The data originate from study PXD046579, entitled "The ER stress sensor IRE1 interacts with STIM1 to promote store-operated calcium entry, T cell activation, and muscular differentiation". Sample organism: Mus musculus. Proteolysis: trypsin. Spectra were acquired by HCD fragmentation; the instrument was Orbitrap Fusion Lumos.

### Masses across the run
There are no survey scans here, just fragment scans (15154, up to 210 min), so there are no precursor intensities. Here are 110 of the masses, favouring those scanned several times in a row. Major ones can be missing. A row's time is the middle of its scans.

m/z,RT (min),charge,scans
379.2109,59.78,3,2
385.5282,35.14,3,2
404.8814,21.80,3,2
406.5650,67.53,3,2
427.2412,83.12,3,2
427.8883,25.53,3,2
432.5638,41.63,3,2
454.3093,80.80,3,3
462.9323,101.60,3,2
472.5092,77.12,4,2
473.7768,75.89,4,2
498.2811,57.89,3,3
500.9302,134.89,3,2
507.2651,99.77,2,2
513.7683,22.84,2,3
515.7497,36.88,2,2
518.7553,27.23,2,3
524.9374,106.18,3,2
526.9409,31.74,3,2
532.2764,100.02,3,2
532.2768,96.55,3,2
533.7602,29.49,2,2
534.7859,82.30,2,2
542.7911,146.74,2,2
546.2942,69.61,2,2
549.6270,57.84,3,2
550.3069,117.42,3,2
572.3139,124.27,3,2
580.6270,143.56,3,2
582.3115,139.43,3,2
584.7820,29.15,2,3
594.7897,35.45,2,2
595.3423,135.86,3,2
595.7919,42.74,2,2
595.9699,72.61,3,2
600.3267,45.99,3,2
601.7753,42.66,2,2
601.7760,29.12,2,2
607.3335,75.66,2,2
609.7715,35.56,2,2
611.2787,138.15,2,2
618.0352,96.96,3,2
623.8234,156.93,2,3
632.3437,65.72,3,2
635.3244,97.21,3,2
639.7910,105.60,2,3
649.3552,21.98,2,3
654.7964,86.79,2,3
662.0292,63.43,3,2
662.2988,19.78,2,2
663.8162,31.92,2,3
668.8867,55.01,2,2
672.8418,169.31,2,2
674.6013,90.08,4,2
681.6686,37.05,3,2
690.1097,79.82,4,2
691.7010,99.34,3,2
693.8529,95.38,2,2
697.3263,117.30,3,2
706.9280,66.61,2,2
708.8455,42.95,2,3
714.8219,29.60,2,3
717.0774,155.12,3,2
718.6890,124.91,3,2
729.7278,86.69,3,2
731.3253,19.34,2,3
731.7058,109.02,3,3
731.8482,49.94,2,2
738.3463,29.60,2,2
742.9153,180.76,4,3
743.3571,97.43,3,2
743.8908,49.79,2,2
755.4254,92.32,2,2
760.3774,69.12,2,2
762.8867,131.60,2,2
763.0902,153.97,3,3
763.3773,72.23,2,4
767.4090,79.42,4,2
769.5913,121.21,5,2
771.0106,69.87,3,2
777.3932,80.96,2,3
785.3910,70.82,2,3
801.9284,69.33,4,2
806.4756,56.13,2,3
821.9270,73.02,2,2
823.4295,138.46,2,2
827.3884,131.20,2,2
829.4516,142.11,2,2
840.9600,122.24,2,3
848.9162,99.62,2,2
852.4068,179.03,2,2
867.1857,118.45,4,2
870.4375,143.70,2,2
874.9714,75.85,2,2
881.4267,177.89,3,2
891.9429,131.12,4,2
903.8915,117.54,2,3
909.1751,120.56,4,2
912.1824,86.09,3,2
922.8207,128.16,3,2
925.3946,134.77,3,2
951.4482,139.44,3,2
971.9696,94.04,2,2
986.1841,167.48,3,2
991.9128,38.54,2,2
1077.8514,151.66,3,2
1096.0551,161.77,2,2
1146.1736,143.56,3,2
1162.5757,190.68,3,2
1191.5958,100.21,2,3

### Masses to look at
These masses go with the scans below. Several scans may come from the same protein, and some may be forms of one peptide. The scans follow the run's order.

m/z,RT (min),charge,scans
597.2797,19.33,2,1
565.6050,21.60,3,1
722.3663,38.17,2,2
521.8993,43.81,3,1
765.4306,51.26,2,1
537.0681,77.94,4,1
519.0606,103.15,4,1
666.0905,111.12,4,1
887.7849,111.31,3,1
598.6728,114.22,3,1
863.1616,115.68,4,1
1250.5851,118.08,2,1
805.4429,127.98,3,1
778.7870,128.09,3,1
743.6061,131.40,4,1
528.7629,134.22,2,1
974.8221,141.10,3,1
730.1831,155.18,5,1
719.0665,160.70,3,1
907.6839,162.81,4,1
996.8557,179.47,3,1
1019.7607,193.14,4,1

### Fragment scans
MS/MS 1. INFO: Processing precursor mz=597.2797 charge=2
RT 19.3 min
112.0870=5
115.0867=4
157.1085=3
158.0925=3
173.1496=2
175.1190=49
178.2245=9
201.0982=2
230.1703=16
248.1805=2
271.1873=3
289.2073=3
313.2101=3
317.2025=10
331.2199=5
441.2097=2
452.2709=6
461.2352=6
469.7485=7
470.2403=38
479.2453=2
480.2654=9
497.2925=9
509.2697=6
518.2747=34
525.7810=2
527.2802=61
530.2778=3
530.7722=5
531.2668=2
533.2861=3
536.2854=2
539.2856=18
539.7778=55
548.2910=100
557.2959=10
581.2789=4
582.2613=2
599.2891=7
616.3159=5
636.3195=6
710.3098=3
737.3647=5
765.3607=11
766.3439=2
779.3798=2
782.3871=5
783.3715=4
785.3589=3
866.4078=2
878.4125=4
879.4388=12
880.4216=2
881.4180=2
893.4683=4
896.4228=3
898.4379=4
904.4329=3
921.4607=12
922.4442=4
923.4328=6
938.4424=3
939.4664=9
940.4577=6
Possible peptides: {"(+229.16)-SYS(+79.97)SERR": "65%", "(+229.16)-SYSS(+79.97)ERR": "30%"}
Too few site-determining ions to place the modification firmly.
Protein: SR-related and CTD-associated factor 8 (Scaf8, Q6DID3)
Explained peaks (first sequence): {"immonium R-NH3": 112.09, "y1-H2O+": 157.11, "y1-NH3+": 158.09, "y1+": 175.12, "intact tag": 230.17, "a1+": 289.21, "y2-H2O+": 313.21, "b1+": 317.20, "y2+": 331.22, "a2+": 452.27, "b6-H3PO4++": 461.24, "b2+": 480.27, "y4-NH3+": 530.28, "precursor-H3PO4++": 548.29, "y5-H3PO4+": 616.32, "b4-H3PO4+": 636.32, "b5-H3PO4+": 765.36, "y6-H3PO4+": 779.38, "b6-H3PO4+": 921.46}

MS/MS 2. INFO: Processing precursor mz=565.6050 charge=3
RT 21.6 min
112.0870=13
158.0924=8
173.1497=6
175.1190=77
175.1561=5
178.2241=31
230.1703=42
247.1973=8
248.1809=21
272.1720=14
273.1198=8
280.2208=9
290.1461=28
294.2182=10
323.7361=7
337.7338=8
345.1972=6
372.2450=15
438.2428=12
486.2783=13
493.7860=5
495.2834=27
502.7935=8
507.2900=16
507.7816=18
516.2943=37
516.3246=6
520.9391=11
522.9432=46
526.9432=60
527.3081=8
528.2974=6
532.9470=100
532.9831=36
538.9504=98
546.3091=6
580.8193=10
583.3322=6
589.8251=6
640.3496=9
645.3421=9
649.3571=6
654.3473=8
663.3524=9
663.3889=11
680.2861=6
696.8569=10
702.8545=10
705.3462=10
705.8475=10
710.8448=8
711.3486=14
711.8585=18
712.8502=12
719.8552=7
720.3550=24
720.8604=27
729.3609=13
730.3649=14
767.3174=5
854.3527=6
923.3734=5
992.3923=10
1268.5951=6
Possible peptides: {"(+229.16)-K(+229.16)SS(+79.97)SSSSSEDR": "95%"}
Protein: Serine/threonine-protein kinase B-raf (Braf, P28028)
Explained peaks: {"immonium R-NH3": 112.09, "y1-NH3+": 158.09, "y1+": 175.12, "intact tag": 230.17, "y2-NH3+": 273.12, "y2+": 290.15, "b1++": 294.22, "b2++": 337.73, "b3-H3PO4++": 372.25, "b6-H3PO4++": 502.79, "precursor-H3PO4+++": 532.95, "b7-H3PO4++": 546.31, "b8-H3PO4++": 589.83, "b9-H3PO4++": 654.35, "y6+": 680.29, "b10-H3PO4++": 711.86, "y7+": 767.32, "y8+": 854.35, "y9-H3PO4+": 923.37}

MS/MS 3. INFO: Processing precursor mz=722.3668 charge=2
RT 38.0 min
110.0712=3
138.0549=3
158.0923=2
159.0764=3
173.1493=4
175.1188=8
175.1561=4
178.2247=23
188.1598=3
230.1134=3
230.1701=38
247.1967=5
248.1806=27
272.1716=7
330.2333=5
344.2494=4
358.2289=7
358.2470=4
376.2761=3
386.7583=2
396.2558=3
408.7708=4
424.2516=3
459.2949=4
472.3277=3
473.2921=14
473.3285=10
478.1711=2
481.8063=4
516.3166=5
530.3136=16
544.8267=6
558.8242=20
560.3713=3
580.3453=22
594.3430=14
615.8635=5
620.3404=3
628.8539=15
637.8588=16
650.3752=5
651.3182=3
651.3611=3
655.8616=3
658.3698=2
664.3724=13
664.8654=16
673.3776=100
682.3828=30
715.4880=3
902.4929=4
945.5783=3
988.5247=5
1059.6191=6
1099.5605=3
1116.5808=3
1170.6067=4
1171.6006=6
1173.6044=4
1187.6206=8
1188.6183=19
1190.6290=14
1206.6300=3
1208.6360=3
Possible peptides: {"(+229.16)-QK(+229.16)TENGAS(+79.97)A": "85%"}
Protein: Ptms protein (Ptms, Q66JR8)
Explained peaks: {"y2-H3PO4+": 159.08, "y3-H3PO4+": 230.11, "intact tag": 230.17, "a1+": 330.23, "b1+": 358.23, "b4++": 473.29, "b5++": 530.31, "b6++": 558.82, "b7++": 594.34, "b8-H3PO4++": 628.85, "precursor-H3PO4++": 673.38, "b2+": 715.49, "b4+": 945.58, "y8-H3PO4+": 988.52, "b5+": 1059.62}

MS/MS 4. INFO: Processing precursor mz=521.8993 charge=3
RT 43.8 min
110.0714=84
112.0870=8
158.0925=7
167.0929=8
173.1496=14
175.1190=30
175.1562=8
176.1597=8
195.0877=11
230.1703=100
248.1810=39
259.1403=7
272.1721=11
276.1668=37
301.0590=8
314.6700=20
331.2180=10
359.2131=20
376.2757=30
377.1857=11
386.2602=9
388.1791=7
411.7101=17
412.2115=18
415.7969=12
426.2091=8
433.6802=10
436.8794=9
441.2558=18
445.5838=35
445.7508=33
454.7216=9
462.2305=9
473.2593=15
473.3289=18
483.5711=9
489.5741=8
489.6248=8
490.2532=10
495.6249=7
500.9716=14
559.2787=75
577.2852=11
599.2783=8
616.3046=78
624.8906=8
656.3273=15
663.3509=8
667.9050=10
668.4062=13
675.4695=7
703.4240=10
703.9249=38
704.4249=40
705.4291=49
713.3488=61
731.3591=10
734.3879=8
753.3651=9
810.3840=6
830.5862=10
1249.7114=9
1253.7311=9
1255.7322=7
Possible peptides: {"(+229.16)-EMS(+79.97)PGHGPGETR": "99%"}
Protein: Band 4.1-like protein 2 (Epb41l2, O70318)
Explained peaks: {"immonium H": 110.07, "immonium R-NH3": 112.09, "y1-NH3+": 158.09, "y1+": 175.12, "intact tag": 230.17, "y2-NH3+": 259.14, "y2+": 276.17, "a1+": 331.22, "b1+": 359.21, "y7++": 377.19, "y3-NH3+": 388.18, "y4+": 462.23, "b2+": 490.25, "y5+": 559.28, "y6-NH3+": 599.28, "y6+": 616.30, "b4-H3PO4+": 656.33, "b5-H3PO4+": 713.35, "y7+": 753.37, "y8+": 810.38}

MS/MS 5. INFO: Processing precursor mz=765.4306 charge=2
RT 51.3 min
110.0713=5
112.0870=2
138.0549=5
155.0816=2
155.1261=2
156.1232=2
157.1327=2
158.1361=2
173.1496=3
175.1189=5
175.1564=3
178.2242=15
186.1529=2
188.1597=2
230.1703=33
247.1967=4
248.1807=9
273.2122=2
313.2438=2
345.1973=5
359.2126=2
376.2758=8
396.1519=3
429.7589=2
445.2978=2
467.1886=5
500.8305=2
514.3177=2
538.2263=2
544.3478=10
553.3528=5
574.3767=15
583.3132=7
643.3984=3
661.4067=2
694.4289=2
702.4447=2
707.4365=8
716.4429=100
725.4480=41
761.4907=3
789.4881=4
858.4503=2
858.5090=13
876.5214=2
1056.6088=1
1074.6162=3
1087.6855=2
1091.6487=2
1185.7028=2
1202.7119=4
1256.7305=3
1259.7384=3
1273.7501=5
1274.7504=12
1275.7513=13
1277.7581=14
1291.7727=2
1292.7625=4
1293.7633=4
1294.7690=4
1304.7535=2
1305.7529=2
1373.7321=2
Possible peptides: {"(+229.16)-DSK(+229.16)S(+79.97)PTK(+229.16)": "99%"}
Protein: Band 4.1-like protein 2 (Epb41l2, O70318)
Explained peaks: {"intact tag": 230.17, "b1+": 345.20, "y1+": 376.28, "b4-H3PO4++": 429.76, "y5-H3PO4++": 500.83, "y6-H3PO4++": 544.35, "y3+": 574.38, "y4-H3PO4+": 643.40, "precursor-H3PO4++": 716.44, "a3+": 761.49, "b3+": 789.49, "b4-H3PO4+": 858.51, "b6-H3PO4+": 1056.61, "y6-H3PO4+": 1087.69}

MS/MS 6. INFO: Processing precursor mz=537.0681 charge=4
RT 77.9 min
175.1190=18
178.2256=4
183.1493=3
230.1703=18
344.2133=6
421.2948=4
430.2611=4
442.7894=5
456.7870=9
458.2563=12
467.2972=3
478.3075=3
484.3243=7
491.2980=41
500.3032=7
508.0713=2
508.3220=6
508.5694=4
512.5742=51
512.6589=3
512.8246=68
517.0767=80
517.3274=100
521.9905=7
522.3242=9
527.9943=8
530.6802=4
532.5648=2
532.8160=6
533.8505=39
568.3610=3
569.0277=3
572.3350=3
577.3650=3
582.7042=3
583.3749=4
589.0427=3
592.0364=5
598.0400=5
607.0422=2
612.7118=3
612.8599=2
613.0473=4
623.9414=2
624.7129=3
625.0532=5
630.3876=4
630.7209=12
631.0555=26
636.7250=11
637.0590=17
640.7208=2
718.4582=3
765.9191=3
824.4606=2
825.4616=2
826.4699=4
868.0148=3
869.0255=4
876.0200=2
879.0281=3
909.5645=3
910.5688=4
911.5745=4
Possible peptides: {"(+229.16)-NNPK(+229.16)S(+79.97)PQK(+229.16)PIVR": "99%"}
Protein: Serine/threonine-protein kinase B-raf (Braf, P28028)
Explained peaks: {"y1+": 175.12, "intact tag": 230.17, "b1+": 344.21, "y5++": 421.29, "a2+": 430.26, "b4++": 456.79, "b2+": 458.26, "y4-NH3+": 467.30, "y4+": 484.32, "b5-H3PO4++": 491.30, "precursor-H3PO4++++": 512.57, "precursor-H3PO4++++ 13C": 512.82, "precursor-H2O++++": 532.56, "precursor-NH3++++": 532.82, "y7++": 533.85, "y8-H3PO4++": 568.36, "int(PQK(+229.16))": 583.37}

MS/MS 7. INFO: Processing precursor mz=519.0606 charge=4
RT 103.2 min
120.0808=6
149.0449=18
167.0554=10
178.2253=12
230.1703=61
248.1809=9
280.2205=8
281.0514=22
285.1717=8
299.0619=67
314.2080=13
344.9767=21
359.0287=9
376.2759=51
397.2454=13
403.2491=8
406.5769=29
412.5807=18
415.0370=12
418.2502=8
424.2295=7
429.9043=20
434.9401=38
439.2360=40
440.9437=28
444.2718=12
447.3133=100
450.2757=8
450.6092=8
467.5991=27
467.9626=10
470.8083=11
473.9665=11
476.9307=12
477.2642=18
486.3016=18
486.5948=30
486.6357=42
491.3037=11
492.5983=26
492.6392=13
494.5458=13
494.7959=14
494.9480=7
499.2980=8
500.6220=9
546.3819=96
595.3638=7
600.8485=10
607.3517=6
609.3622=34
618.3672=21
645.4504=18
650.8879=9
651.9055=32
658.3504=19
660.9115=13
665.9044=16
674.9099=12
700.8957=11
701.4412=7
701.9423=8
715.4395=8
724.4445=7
Possible peptides: {"(+229.16)-K(+229.16)QRS(+79.97)YNLVVAK(+229.16)": "99%"}
Protein: Band 4.1-like protein 2 (Epb41l2, O70318)
Explained peaks: {"intact tag": 230.17, "y1+": 376.28, "b6+++": 439.24, "y2+": 447.31, "b4-H3PO4++": 470.81, "b7+++": 476.93, "b7+++ 13C": 477.26, "y3+": 546.38, "b6-H3PO4++": 609.36, "y4+": 645.45, "b6++": 658.35, "b7-H3PO4++": 665.90, "b8-H3PO4++": 715.44}

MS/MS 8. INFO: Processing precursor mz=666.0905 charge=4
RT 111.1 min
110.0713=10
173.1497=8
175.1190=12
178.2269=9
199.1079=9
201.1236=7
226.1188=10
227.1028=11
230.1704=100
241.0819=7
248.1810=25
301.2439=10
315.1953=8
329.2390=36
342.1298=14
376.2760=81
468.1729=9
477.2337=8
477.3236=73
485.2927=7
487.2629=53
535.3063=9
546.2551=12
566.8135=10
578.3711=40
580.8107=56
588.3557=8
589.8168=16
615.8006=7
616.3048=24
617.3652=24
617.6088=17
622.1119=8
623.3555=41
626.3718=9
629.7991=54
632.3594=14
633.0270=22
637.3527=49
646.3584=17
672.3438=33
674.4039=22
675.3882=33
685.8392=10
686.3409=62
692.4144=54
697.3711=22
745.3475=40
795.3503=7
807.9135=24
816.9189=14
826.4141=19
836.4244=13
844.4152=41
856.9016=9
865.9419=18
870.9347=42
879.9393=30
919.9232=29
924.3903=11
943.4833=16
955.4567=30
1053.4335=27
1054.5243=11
Possible peptides: {"(+229.16)-SC(+57.02)S(+79.97)QEK(+229.16)IPEDGSLNTTK(+229.16)": "85%", "(+229.16)-S(+79.97)C(+57.02)SQEK(+229.16)IPEDGSLNTTK(+229.16)": "15%"}
Too few site-determining ions to place the modification firmly.
Protein: TGF-beta receptor type-2 (Tgfbr2, Q62312)
Explained peaks (first sequence): {"int(PE-CO)": 199.11, "int(SL)": 201.12, "int(PE)": 227.10, "intact tag": 230.17, "int(PED)": 342.13, "y1+": 376.28, "b2+": 477.23, "y2+": 477.32, "b3-H3PO4+": 546.26, "y3+": 578.37, "b6-H3PO4++": 580.81, "b6++": 629.80, "b7-H3PO4++": 637.35, "y4-H2O+": 674.40, "y4-NH3+": 675.39, "b7++": 686.34, "y4+": 692.41, "b10-H3PO4++": 807.91, "b11-H3PO4++": 836.42, "b10++": 856.90, "b12-H3PO4++": 879.94, "b12-H2O++": 919.92}

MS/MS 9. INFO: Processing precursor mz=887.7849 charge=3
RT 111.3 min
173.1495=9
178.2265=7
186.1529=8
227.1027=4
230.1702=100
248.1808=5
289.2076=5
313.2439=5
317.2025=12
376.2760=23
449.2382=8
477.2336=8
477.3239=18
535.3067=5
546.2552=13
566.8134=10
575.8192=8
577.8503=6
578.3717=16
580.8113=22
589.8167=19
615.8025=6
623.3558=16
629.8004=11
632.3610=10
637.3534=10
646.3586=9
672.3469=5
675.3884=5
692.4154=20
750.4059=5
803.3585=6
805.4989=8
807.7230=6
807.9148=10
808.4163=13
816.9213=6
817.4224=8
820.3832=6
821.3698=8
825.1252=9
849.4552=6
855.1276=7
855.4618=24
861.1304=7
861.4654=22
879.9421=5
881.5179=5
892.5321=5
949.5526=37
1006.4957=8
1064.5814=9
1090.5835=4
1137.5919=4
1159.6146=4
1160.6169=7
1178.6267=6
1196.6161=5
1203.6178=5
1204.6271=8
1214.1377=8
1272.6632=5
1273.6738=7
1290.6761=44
Same neutral mass as scan 8, in a different charge state and at about the same time. Shared peaks include scan 8's b2+, b6++, y1+, y2+, y3+ and y4+.
Possible peptides: {"(+229.16)-SC(+57.02)S(+79.97)QEK(+229.16)IPEDGSLNTTK(+229.16)": "99%"}
Protein: TGF-beta receptor type-2 (Tgfbr2, Q62312)
Explained peaks: {"int(PE)": 227.10, "intact tag": 230.17, "a1+": 289.21, "b1+": 317.20, "y1+": 376.28, "a2+": 449.24, "b2+": 477.23, "y2+": 477.32, "b3-H3PO4+": 546.26, "y3+": 578.37, "b6-H3PO4++": 580.81, "b6++": 629.80, "b7-H3PO4++": 637.35, "y4-NH3+": 675.39, "y4+": 692.42, "b9-H3PO4++": 750.41, "b5-H3PO4+": 803.36, "y5+": 805.50, "b10-H3PO4++": 807.91, "b10-H3PO4++ 13C": 808.42, "precursor-H3PO4+++": 855.13, "b12-H3PO4++": 879.94, "y6+": 892.53, "y7+": 949.55, "y8+": 1064.58, "b6-H3PO4+": 1160.62, "y10-H2O+": 1272.66, "y10-H2O+ 13C": 1273.67, "y10+": 1290.68}

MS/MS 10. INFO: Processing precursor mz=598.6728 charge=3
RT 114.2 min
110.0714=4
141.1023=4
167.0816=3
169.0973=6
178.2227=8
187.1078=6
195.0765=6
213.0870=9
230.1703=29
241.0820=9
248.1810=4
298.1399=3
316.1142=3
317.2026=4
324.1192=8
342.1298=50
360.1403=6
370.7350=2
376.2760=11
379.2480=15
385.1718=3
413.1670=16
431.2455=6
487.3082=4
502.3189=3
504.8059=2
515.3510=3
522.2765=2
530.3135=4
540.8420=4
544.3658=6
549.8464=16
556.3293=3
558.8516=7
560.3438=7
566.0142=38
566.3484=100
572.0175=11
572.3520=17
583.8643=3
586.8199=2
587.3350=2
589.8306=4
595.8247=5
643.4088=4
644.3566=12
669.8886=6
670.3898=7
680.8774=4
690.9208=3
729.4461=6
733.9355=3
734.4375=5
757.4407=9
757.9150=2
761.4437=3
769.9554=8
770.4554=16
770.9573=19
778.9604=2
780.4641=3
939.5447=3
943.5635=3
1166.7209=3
Possible peptides: {"(+229.16)-SNVGGLLS(+79.97)PQRK(+229.16)": "99%"}
Protein: Protein phosphatase EYA3 (Eya3, P97480)
Explained peaks: {"intact tag": 230.17, "b1+": 317.20, "y4-NH3++": 370.74, "y1+": 376.28, "y4++": 379.25, "b2+": 431.25, "a3+": 502.32, "y2-NH3+": 515.35, "b3+": 530.31, "precursor-H3PO4+++": 566.01, "y9-H3PO4++": 583.86, "b4+": 587.34, "y8-NH3++": 595.82, "y3-NH3+": 643.41, "b5+": 644.36, "a6+": 729.45, "b6+": 757.44, "b8-H3PO4+": 939.54, "y9-H3PO4+": 1166.72}

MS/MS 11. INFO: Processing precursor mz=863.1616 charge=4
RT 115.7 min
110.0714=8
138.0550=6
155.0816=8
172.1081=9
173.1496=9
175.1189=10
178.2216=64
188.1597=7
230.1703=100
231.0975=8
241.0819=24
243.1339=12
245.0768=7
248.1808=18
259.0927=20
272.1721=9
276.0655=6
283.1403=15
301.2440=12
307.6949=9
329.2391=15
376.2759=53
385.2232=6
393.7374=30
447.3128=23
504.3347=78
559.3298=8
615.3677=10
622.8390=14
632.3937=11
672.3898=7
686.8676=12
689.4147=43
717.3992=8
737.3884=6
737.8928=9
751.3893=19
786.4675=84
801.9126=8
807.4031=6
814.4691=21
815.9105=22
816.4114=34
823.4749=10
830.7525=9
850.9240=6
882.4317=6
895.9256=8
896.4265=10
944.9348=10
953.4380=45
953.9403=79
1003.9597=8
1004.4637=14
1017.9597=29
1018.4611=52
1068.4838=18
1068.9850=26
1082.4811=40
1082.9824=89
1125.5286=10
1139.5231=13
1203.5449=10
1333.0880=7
Possible peptides: {"(+229.16)-VTEGTIREEQEEC(+57.02)DEELEEEPGQGAK(+229.16)": "99%"}
Protein: Band 4.1-like protein 2 (Epb41l2, O70318)
Explained peaks: {"int(PG)": 155.08, "intact tag": 230.17, "int(TE)": 231.10, "int(EE-H2O)": 241.08, "int(EL)": 243.13, "int(DE)": 245.08, "int(EE)": 259.09, "int(C(+57.02)D)": 276.07, "int(PGQ)": 283.14, "a1+": 301.24, "b1+": 329.24, "y1+": 376.28, "y6-NH3++": 385.22, "y6++": 393.74, "y2+": 447.31, "y3+": 504.33, "b3+": 559.33, "y4-NH3+": 615.37, "b9++": 622.84, "y4+": 632.39, "y5-NH3+": 672.39, "b10++": 686.87, "y5+": 689.41, "b5+": 717.40, "b11++": 751.39, "y6+": 786.47, "b12-NH3++": 807.40, "b12++": 815.91, "b12++ 13C": 816.41, "b13++": 895.93, "b13++ 13C": 896.43, "b14-NH3++": 944.93, "b14++": 953.44, "b14++ 13C": 953.94, "b15++": 1017.96, "b15++ 13C": 1018.46, "b16++": 1082.48, "b16++ 13C": 1082.98, "b18++": 1203.54}

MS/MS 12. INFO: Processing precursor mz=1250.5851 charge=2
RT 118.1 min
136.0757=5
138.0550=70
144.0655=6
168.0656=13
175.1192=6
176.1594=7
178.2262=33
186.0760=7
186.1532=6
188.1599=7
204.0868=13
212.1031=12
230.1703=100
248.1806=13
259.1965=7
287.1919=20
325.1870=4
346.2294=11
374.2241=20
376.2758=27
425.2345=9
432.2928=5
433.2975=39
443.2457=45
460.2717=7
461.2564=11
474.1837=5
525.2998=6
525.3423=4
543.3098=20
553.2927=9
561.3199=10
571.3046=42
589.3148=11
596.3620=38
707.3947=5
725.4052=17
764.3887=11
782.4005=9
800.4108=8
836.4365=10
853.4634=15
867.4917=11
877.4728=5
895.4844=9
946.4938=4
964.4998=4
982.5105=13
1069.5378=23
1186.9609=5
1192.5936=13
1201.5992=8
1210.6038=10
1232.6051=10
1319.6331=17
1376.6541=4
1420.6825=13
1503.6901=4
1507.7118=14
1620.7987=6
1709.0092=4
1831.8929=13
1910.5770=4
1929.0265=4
Possible peptides: {"(+229.16)-GSS(+79.97)QPNLSTSYSEQEYGK(+229.16)": "95%"}
Protein: Epsin-2 (Epn2, Q8CHU3)
Explained peaks: {"immonium Y": 136.08, "int(PN)": 212.10, "intact tag": 230.17, "a1+": 259.20, "b1+": 287.19, "int(PNL)": 325.19, "a2+": 346.23, "b2+": 374.22, "y1+": 376.28, "y2+": 433.30, "b3-H3PO4+": 443.25, "int(SEQE)": 474.18, "b4-H3PO4+": 571.30, "y3+": 596.36, "y4-H2O+": 707.39, "y4+": 725.41, "b6-H3PO4+": 782.40, "y5-NH3+": 836.44, "y5+": 853.46, "b7-H3PO4+": 895.48, "y6-H2O+": 964.50, "y6+": 982.51, "y7+": 1069.54, "precursor-H3PO4++": 1201.60, "y8+": 1232.61, "y9+": 1319.63, "y10+": 1420.68, "y11+": 1507.71, "y12+": 1620.80, "y14+": 1831.89}

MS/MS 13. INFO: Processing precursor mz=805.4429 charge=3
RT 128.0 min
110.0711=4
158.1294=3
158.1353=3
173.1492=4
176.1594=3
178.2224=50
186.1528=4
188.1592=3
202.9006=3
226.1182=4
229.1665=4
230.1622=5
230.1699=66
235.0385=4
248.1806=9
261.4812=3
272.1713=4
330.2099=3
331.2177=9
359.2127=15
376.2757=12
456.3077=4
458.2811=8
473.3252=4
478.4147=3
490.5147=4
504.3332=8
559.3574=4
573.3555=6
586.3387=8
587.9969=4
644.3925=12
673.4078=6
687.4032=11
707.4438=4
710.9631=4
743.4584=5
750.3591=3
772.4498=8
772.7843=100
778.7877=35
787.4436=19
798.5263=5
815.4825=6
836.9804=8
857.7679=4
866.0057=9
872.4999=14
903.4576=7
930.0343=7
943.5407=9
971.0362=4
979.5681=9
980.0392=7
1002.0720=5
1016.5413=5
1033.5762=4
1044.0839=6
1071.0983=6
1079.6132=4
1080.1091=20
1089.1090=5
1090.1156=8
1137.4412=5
Possible peptides: {"(+229.16)-EVQTSELK(+229.16)AEVAS(+79.97)QK(+229.16)": "99%"}
Protein: Band 4.1-like protein 2 (Epb41l2, O70318)
Explained peaks: {"intact tag": 230.17, "a1+": 331.22, "b1+": 359.21, "y1+": 376.28, "b2+": 458.28, "y2+": 504.33, "y3-H3PO4+": 573.36, "b3+": 586.34, "y4-H3PO4+": 644.39, "b8++": 687.40, "y9-H3PO4++": 707.44, "y5-H3PO4+": 743.46, "precursor-H3PO4+++": 772.78, "b10++": 787.44, "y11-H3PO4++": 815.48, "b11++": 836.98, "y12-H3PO4++": 866.01, "b12++": 872.50, "b6+": 903.46, "y13-H3PO4++": 930.03, "y7-H3PO4+": 943.54, "b14-H3PO4++": 971.04, "y14-H3PO4++": 979.57, "b7+": 1016.54}

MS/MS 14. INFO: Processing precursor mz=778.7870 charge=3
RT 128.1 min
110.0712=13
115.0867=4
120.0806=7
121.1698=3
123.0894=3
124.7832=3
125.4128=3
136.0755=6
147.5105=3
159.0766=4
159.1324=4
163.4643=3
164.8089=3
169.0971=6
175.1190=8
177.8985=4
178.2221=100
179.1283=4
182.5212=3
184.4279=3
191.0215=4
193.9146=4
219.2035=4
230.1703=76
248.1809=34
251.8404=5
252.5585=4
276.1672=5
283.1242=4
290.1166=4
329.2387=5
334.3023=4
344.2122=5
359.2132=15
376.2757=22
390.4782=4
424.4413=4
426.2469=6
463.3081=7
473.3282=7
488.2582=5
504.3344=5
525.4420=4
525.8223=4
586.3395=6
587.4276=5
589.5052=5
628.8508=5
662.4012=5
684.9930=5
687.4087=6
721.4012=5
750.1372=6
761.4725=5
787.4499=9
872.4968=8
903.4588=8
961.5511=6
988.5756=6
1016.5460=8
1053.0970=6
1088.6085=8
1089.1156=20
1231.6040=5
Against scan 13, the neutral mass is about 79.97 Da lighter. Recurring here: scan 13's b3+, b6+, b7+, b8++, b10++, b12++, y1+ and y2+.
Possible peptides: {"(+229.16)-EVQTSELK(+229.16)AEVASQK(+229.16)": "99%"}
Protein: Band 4.1-like protein 2 (Epb41l2, O70318)
Explained peaks: {"intact tag": 230.17, "b1+": 359.21, "y1+": 376.28, "y2+": 504.33, "b3+": 586.34, "y4+": 662.40, "b8++": 687.41, "y5+": 761.47, "b10++": 787.45, "b12++": 872.50, "b6+": 903.46, "y7+": 961.55, "y14++": 988.58, "b7+": 1016.55}

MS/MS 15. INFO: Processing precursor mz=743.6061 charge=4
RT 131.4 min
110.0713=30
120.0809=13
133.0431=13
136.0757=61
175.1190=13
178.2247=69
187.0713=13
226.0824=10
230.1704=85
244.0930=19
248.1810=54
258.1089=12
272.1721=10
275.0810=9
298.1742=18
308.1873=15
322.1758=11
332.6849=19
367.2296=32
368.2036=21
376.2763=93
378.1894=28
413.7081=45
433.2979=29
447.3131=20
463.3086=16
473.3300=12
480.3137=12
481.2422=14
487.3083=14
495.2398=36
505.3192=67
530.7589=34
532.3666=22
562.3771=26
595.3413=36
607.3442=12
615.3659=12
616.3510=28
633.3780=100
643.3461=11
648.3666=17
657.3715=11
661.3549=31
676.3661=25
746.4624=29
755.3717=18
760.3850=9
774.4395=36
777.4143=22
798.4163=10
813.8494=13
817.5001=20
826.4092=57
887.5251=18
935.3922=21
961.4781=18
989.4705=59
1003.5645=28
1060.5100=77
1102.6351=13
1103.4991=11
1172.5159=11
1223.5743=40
Possible peptides: {"(+229.16)-HIDC(+57.02)AYAYC(+57.02)NENEVGEAIQEK(+229.16)": "98%"}
Protein: Aldose reductase-related protein 2 (Akr1b8, P45377)
Explained peaks: {"immonium H": 110.07, "immonium C(cam)": 133.04, "immonium Y": 136.08, "int(GE)": 187.07, "int(NE-H2O)": 226.08, "intact tag": 230.17, "int(NE)": 244.09, "int(QE)": 258.11, "int(C(+57.02)N)": 275.08, "b3++": 298.17, "y3-H2O++": 308.19, "b1+": 367.23, "y1+": 376.28, "b4++": 378.19, "b5++": 413.71, "b2+": 480.31, "y2-H2O+": 487.31, "b6++": 495.24, "y2+": 505.32, "b7++": 530.76, "b3+": 595.34, "y3-H2O+": 615.37, "y3+": 633.38, "y4+": 746.46, "b4+": 755.37, "a5+": 798.42, "b11++": 813.85, "y5+": 817.50, "b5+": 826.41, "b13++": 935.39, "a6+": 961.48, "b6+": 989.47, "y7+": 1003.56, "b7+": 1060.51, "y8+": 1102.64, "b8+": 1223.57}

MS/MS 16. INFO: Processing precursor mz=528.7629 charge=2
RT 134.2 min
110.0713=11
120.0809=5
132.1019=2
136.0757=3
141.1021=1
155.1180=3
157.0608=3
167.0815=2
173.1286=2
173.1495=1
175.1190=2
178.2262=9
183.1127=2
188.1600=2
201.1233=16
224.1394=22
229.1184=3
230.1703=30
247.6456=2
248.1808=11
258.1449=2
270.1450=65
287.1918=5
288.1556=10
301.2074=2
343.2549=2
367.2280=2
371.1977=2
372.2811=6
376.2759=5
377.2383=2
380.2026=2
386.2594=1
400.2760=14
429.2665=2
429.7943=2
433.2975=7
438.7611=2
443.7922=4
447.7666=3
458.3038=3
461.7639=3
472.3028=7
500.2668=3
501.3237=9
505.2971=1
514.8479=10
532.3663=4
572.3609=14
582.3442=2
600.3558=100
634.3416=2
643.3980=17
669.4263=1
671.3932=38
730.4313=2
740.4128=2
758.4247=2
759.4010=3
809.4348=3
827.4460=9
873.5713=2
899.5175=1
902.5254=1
Possible peptides: {"(+229.16)-GLEAASS(+79.97)L": "98%"}
Protein: Ribonuclease H2 subunit A (Rnaseh2a, Q9CWY8)
Explained peaks: {"y1+": 132.10, "y2-H3PO4+": 201.12, "intact tag": 230.17, "b1+": 287.19, "y3-H3PO4+": 288.16, "a2+": 372.28, "b2+": 400.28, "a3+": 501.32, "a4+": 572.36, "b4-H2O+": 582.34, "b4+": 600.36, "a5+": 643.40, "b5+": 671.39, "a6+": 730.43, "b6-H2O+": 740.41, "b6+": 758.42, "b7-H3PO4+": 827.45}

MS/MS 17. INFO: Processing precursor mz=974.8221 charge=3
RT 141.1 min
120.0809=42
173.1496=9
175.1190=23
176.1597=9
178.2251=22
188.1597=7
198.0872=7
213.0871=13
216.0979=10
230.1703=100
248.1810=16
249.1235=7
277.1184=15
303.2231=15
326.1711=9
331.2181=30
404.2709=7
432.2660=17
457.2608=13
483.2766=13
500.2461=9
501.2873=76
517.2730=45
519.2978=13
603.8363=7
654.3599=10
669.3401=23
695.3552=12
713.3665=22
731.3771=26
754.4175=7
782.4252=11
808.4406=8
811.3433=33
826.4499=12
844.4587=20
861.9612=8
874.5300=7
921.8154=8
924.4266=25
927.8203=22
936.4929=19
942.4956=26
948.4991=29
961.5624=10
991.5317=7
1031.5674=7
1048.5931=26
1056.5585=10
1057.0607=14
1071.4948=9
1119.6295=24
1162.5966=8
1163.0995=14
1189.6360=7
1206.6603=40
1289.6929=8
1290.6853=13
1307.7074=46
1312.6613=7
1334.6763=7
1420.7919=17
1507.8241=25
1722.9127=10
Possible peptides: {"(+229.16)-TTS(+79.97)PDLFESQSLTSASSK(+229.16)PSSAR": "99%"}
Protein: Epsin-2 (Epn2, Q8CHU3)
Explained peaks: {"immonium F": 120.08, "y1+": 175.12, "int(SQ-H2O)": 198.09, "int(PD)": 213.09, "int(SQ)": 216.10, "intact tag": 230.17, "int(FE-CO)": 249.12, "int(FE)": 277.12, "a1+": 303.22, "int(PDL)": 326.17, "b1+": 331.22, "a2+": 404.27, "b2+": 432.27, "y5-NH3+": 500.25, "b3-H3PO4+": 501.29, "y5+": 517.27, "y10++": 603.84, "y11++": 654.36, "b5-H3PO4+": 713.37, "y13++": 754.42, "b5+": 811.34, "b6-H3PO4+": 826.45, "y15++": 861.96, "y6+": 874.53, "b6+": 924.43, "y7+": 961.56, "y8-NH3+": 1031.57, "y8+": 1048.59, "y18++": 1056.56, "y18++ 13C": 1057.06, "b7+": 1071.49, "y9+": 1119.63, "y20++": 1162.60, "y20++ 13C": 1163.10, "y10-NH3+": 1189.64, "y10+": 1206.66, "y11-H2O+": 1289.69, "y11-NH3+": 1290.69, "y11+": 1307.71, "y12+": 1420.79, "y13+": 1507.82, "y15+": 1722.91}

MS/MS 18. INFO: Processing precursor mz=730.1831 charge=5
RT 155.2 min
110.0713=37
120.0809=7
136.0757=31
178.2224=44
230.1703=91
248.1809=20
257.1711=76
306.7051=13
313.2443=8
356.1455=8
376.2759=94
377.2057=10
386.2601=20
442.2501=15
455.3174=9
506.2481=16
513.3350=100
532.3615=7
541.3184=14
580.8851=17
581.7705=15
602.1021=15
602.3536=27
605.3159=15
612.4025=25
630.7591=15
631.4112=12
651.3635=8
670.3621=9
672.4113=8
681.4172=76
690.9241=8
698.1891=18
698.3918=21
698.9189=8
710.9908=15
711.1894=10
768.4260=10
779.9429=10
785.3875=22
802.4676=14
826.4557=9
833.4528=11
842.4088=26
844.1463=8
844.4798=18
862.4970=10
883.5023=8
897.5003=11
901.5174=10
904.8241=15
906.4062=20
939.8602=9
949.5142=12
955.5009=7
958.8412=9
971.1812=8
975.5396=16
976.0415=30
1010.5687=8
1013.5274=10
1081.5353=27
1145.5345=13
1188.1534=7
Possible peptides: {"(+229.16)-M(+15.99)EVEDGLGS(+79.97)PK(+229.16)PEEIK(+229.16)DFSYVHK(+229.16)": "90%"}
Protein: Mediator of RNA polymerase II transcription subunit 13-like (Med13l, Q6JPI3)
Explained peaks: {"immonium H": 110.07, "immonium F": 120.08, "immonium Y": 136.08, "intact tag": 230.17, "y2++": 257.17, "y3++": 306.71, "int(PEE)": 356.15, "y1+": 376.28, "b1+": 377.21, "b2-CH4SO+": 442.25, "b2+": 506.25, "y2+": 513.34, "b3-CH4SO+": 541.32, "b3+": 605.32, "y3+": 612.40, "b4-CH4SO+": 670.36, "int(PK(+229.16)PE)": 681.42, "b5-CH4SO+": 785.39, "b6-CH4SO+": 842.41, "y5-H2O+": 844.48, "y5+": 862.50, "b6+": 906.41, "y12++": 975.54, "y12++ 13C": 976.04, "b9-H3PO4+": 1145.53}

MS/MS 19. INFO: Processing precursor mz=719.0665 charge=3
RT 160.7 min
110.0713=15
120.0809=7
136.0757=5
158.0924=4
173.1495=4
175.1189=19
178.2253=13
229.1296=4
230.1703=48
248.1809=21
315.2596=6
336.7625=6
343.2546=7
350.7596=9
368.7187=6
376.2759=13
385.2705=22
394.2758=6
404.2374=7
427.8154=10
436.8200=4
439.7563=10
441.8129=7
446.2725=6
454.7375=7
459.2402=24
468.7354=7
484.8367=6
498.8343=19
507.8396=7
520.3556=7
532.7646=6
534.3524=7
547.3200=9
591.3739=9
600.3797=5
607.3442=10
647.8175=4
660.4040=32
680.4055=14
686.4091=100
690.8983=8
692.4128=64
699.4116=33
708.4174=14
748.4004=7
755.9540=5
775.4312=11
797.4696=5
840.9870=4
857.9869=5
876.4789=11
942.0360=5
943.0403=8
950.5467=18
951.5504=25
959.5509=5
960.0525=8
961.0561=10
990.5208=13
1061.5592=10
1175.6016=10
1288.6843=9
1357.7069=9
Possible peptides: {"(+229.16)-LK(+229.16)S(+79.97)LNANTDITSLAR": "99%"}
Protein: Kinesin-associated protein 3 (Kifap3, P70188)
Explained peaks: {"y1-NH3+": 158.09, "y1+": 175.12, "y2-NH3+": 229.13, "intact tag": 230.17, "a1+": 315.26, "b1+": 343.25, "b2++": 350.76, "b3-H3PO4++": 385.27, "b4-H3PO4++": 441.81, "y4+": 446.27, "b5-H3PO4++": 498.83, "b6-H3PO4++": 534.35, "y5+": 547.32, "b7-H3PO4++": 591.37, "y6+": 660.40, "precursor-H3PO4+++": 686.41, "b9-H3PO4++": 699.41, "b9++": 748.40, "b10-H3PO4++": 755.95, "y7+": 775.43, "y14-H3PO4++": 857.99, "y8+": 876.48, "y9+": 990.52, "y10+": 1061.56, "y11+": 1175.60, "y12+": 1288.68, "y13-H3PO4+": 1357.71}

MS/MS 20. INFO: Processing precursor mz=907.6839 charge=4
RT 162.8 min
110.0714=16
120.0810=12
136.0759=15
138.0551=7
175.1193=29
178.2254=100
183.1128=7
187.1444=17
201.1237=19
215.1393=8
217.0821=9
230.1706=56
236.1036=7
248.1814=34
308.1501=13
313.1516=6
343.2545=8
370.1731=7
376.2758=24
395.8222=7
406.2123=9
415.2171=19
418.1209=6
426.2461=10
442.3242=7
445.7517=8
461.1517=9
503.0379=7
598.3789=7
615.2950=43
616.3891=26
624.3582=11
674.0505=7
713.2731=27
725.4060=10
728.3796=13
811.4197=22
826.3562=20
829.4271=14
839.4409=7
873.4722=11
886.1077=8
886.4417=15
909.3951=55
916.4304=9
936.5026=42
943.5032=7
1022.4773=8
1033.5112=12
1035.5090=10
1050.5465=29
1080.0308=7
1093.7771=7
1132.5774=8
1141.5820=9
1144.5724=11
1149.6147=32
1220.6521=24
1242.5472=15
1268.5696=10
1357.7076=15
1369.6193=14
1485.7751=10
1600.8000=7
Possible peptides: {"(+229.16)-S(+79.97)NSDITISDIDTEDVLDQHAVNPNTGAALHR": "65%", "(+229.16)-SNS(+79.97)DITISDIDTEDVLDQHAVNPNTGAALHR": "30%"}
Too few site-determining ions to place the modification firmly.
Protein: Signal-induced proliferation-associated 1-like protein 2 (Sipa1l2, Q80TE4)
Explained peaks (first sequence): {"immonium H": 110.07, "y1+": 175.12, "int(IS-H2O)": 183.11, "int(IT-CO)": 187.14, "int(IS)": 201.12, "int(IT)": 215.14, "int(DT)": 217.08, "intact tag": 230.17, "int(PNT)": 313.15, "int(PNTG)": 370.17, "int(DTED)": 461.15, "b4-H3PO4+": 615.30, "y6+": 624.36, "b4+": 713.27, "y7+": 725.41, "b5-H3PO4+": 728.38, "b5+": 826.36, "b6-H3PO4+": 829.43, "b6-H2O+": 909.40, "y9+": 936.50, "b7-H2O+": 1022.48, "y10-NH3+": 1033.51, "y10+": 1050.55, "b9-H3PO4+": 1144.57, "y11+": 1149.61, "y12+": 1220.65, "b9+": 1242.55, "y13+": 1357.71, "y14+": 1485.78, "y15+": 1600.80}

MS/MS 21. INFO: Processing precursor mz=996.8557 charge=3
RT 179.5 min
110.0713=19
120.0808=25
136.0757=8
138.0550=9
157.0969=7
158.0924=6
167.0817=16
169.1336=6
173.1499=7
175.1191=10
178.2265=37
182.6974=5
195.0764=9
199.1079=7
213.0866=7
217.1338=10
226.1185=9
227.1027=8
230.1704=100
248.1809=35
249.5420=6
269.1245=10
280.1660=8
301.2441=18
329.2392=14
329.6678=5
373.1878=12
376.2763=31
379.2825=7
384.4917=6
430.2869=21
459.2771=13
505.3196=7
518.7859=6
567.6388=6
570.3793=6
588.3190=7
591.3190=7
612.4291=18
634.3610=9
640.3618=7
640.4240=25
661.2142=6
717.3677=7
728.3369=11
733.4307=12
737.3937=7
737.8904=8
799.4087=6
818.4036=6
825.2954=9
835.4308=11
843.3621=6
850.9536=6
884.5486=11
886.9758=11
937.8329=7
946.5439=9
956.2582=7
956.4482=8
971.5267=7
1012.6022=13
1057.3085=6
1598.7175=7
Possible peptides: {"(+229.16)-VTPLPFQPQASSHET(+79.97)LNVVEEK(+229.16)": "35%", "(+229.16)-VTPLPFQPQASS(+79.97)HETLNVVEEK(+229.16)": "30%", "(+229.16)-VTPLPFQPQAS(+79.97)SHETLNVVEEK(+229.16)": "25%"}
Too few site-determining ions to place the modification firmly.
Protein: Band 4.1-like protein 2 (Epb41l2, O70318)
Explained peaks (first sequence): {"immonium H": 110.07, "immonium F": 120.08, "intact tag": 230.17, "a1+": 301.24, "b1+": 329.24, "int(PFQ)": 373.19, "y1+": 376.28, "b2+": 430.29, "y2+": 505.32, "a4+": 612.43, "y3+": 634.36, "b4+": 640.42, "y4+": 733.43, "b6+": 884.55, "y6+": 946.54, "b7+": 1012.60}

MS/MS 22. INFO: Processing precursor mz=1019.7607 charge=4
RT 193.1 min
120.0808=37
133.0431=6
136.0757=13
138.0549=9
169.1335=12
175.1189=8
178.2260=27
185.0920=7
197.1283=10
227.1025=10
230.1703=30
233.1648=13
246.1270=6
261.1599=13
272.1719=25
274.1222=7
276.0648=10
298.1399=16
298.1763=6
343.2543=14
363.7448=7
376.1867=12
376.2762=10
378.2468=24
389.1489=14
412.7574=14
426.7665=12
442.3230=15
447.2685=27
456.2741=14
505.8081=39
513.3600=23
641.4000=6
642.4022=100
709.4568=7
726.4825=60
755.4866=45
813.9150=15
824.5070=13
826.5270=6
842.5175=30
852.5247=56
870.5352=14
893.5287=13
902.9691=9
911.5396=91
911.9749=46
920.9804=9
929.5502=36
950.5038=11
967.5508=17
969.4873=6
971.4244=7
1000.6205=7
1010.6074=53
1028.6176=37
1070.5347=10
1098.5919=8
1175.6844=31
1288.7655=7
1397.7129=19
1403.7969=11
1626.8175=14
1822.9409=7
Possible peptides: {"(+229.16)-LVAEISSVFLDC(+57.02)LY(+79.97)TTDPVTQGNQMNGSPK(+229.16)PR": "30%", "(+229.16)-LVAEISSVFLDC(+57.02)LYTT(+79.97)DPVTQGNQMNGSPK(+229.16)PR": "25%", "(+229.16)-LVAEISSVFLDC(+57.02)LYT(+79.97)TDPVTQGNQMNGSPK(+229.16)PR": "20%", "(+229.16)-LVAEISSVFLDC(+57.02)LYTTDPVT(+79.97)QGNQMNGSPK(+229.16)PR": "5%"}
Too few site-determining ions to place the modification firmly.
Protein: Sphingosine-1-phosphate lyase 1 (Sgpl1, Q8R0X7)
Explained peaks (first sequence): {"immonium F": 120.08, "immonium C(cam)": 133.04, "immonium Y": 136.08, "int(PV-CO)": 169.13, "y1+": 175.12, "int(SP)": 185.09, "int(PV)": 197.13, "intact tag": 230.17, "int(FL-CO)": 233.16, "int(C(+57.02)L-CO)": 246.13, "int(FL)": 261.16, "y2+": 272.17, "int(C(+57.02)L)": 274.12, "int(DC(+57.02))": 276.06, "int(PVT)": 298.18, "b1+": 343.25, "y4++": 363.74, "int(FLD)": 376.19, "int(LDC(+57.02))": 389.15, "y6-H2O++": 426.77, "b2+": 442.32, "b3+": 513.36, "b4+": 642.40, "y4-NH3+": 709.46, "y4+": 726.48, "b5+": 755.49, "y13-NH3++": 813.92, "b6-H2O+": 824.51, "b6+": 842.52, "y6-H2O+": 852.52, "y6+": 870.54, "b7-H2O+": 911.54, "y15-NH3++": 911.97, "b7+": 929.55, "y7-NH3+": 967.55, "y16-NH3++": 969.49, "a8+": 1000.62, "b8-H2O+": 1010.61, "b8+": 1028.62, "y18-NH3++": 1070.53, "y8-NH3+": 1098.59, "b9+": 1175.68, "b10+": 1288.77, "y11-NH3+": 1397.71, "b11+": 1403.80, "y13-NH3+": 1626.82, "y15-NH3+": 1822.94}

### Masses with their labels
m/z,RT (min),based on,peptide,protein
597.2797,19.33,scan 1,(+229.16)-SYS(+79.97)SERR (site uncertain),Scaf8
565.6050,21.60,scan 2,(+229.16)-K(+229.16)SS(+79.97)SSSSSEDR,Braf
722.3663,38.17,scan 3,(+229.16)-QK(+229.16)TENGAS(+79.97)A,Ptms
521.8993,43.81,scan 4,(+229.16)-EMS(+79.97)PGHGPGETR,Epb41l2
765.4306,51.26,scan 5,(+229.16)-DSK(+229.16)S(+79.97)PTK(+229.16),Epb41l2
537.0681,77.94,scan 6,(+229.16)-NNPK(+229.16)S(+79.97)PQK(+229.16)PIVR,Braf
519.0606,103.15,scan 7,(+229.16)-K(+229.16)QRS(+79.97)YNLVVAK(+229.16),Epb41l2
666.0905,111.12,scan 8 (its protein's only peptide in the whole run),(+229.16)-SC(+57.02)S(+79.97)QEK(+229.16)IPEDGSLNTTK(+229.16) (site uncertain),Tgfbr2 (rests on one peptide)
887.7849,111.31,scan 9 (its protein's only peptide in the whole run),(+229.16)-SC(+57.02)S(+79.97)QEK(+229.16)IPEDGSLNTTK(+229.16),Tgfbr2 (rests on one peptide)
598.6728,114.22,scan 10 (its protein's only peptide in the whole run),(+229.16)-SNVGGLLS(+79.97)PQRK(+229.16),Eya3 (rests on one peptide)
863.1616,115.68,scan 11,(+229.16)-VTEGTIREEQEEC(+57.02)DEELEEEPGQGAK(+229.16),Epb41l2
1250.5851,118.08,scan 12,(+229.16)-GSS(+79.97)QPNLSTSYSEQEYGK(+229.16),Epn2
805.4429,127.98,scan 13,(+229.16)-EVQTSELK(+229.16)AEVAS(+79.97)QK(+229.16),Epb41l2
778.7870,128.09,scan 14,(+229.16)-EVQTSELK(+229.16)AEVASQK(+229.16),Epb41l2
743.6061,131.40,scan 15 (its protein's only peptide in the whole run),(+229.16)-HIDC(+57.02)AYAYC(+57.02)NENEVGEAIQEK(+229.16),Akr1b8 (rests on one peptide)
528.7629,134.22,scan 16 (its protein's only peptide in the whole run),(+229.16)-GLEAASS(+79.97)L,Rnaseh2a (rests on one peptide)
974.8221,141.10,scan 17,(+229.16)-TTS(+79.97)PDLFESQSLTSASSK(+229.16)PSSAR,Epn2
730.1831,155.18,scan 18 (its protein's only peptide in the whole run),(+229.16)-M(+15.99)EVEDGLGS(+79.97)PK(+229.16)PEEIK(+229.16)DFSYVHK(+229.16),Med13l (rests on one peptide)
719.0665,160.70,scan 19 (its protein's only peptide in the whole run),(+229.16)-LK(+229.16)S(+79.97)LNANTDITSLAR,Kifap3 (rests on one peptide)
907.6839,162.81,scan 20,(+229.16)-S(+79.97)NSDITISDIDTEDVLDQHAVNPNTGAALHR (site uncertain),Sipa1l2
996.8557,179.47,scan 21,(+229.16)-VTPLPFQPQASSHET(+79.97)LNVVEEK(+229.16) (site uncertain),Epb41l2
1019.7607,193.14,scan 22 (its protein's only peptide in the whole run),(+229.16)-LVAEISSVFLDC(+57.02)LY(+79.97)TTDPVTQGNQMNGSPK(+229.16)PR (site uncertain),Sgpl1 (rests on one peptide)

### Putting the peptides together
- Scans 2 and 6: 2 peptides of Serine/threonine-protein kinase B-raf (Braf, P28028). These scans cover residues 131-142 and 410-420 of its 751 residues.
- Scans 4, 5, 7, 11, 13, 14 and 21: 6 peptides of Band 4.1-like protein 2 (Epb41l2, O70318). These scans cover residues 83-93, 189-203, 579-585, 655-676, 696-707 and 744-769 of its 988 residues.
- Scans 12 and 17: 2 peptides of Epsin-2 (Epn2, Q8CHU3). These scans cover residues 171-188 and 441-463 of its 595 residues.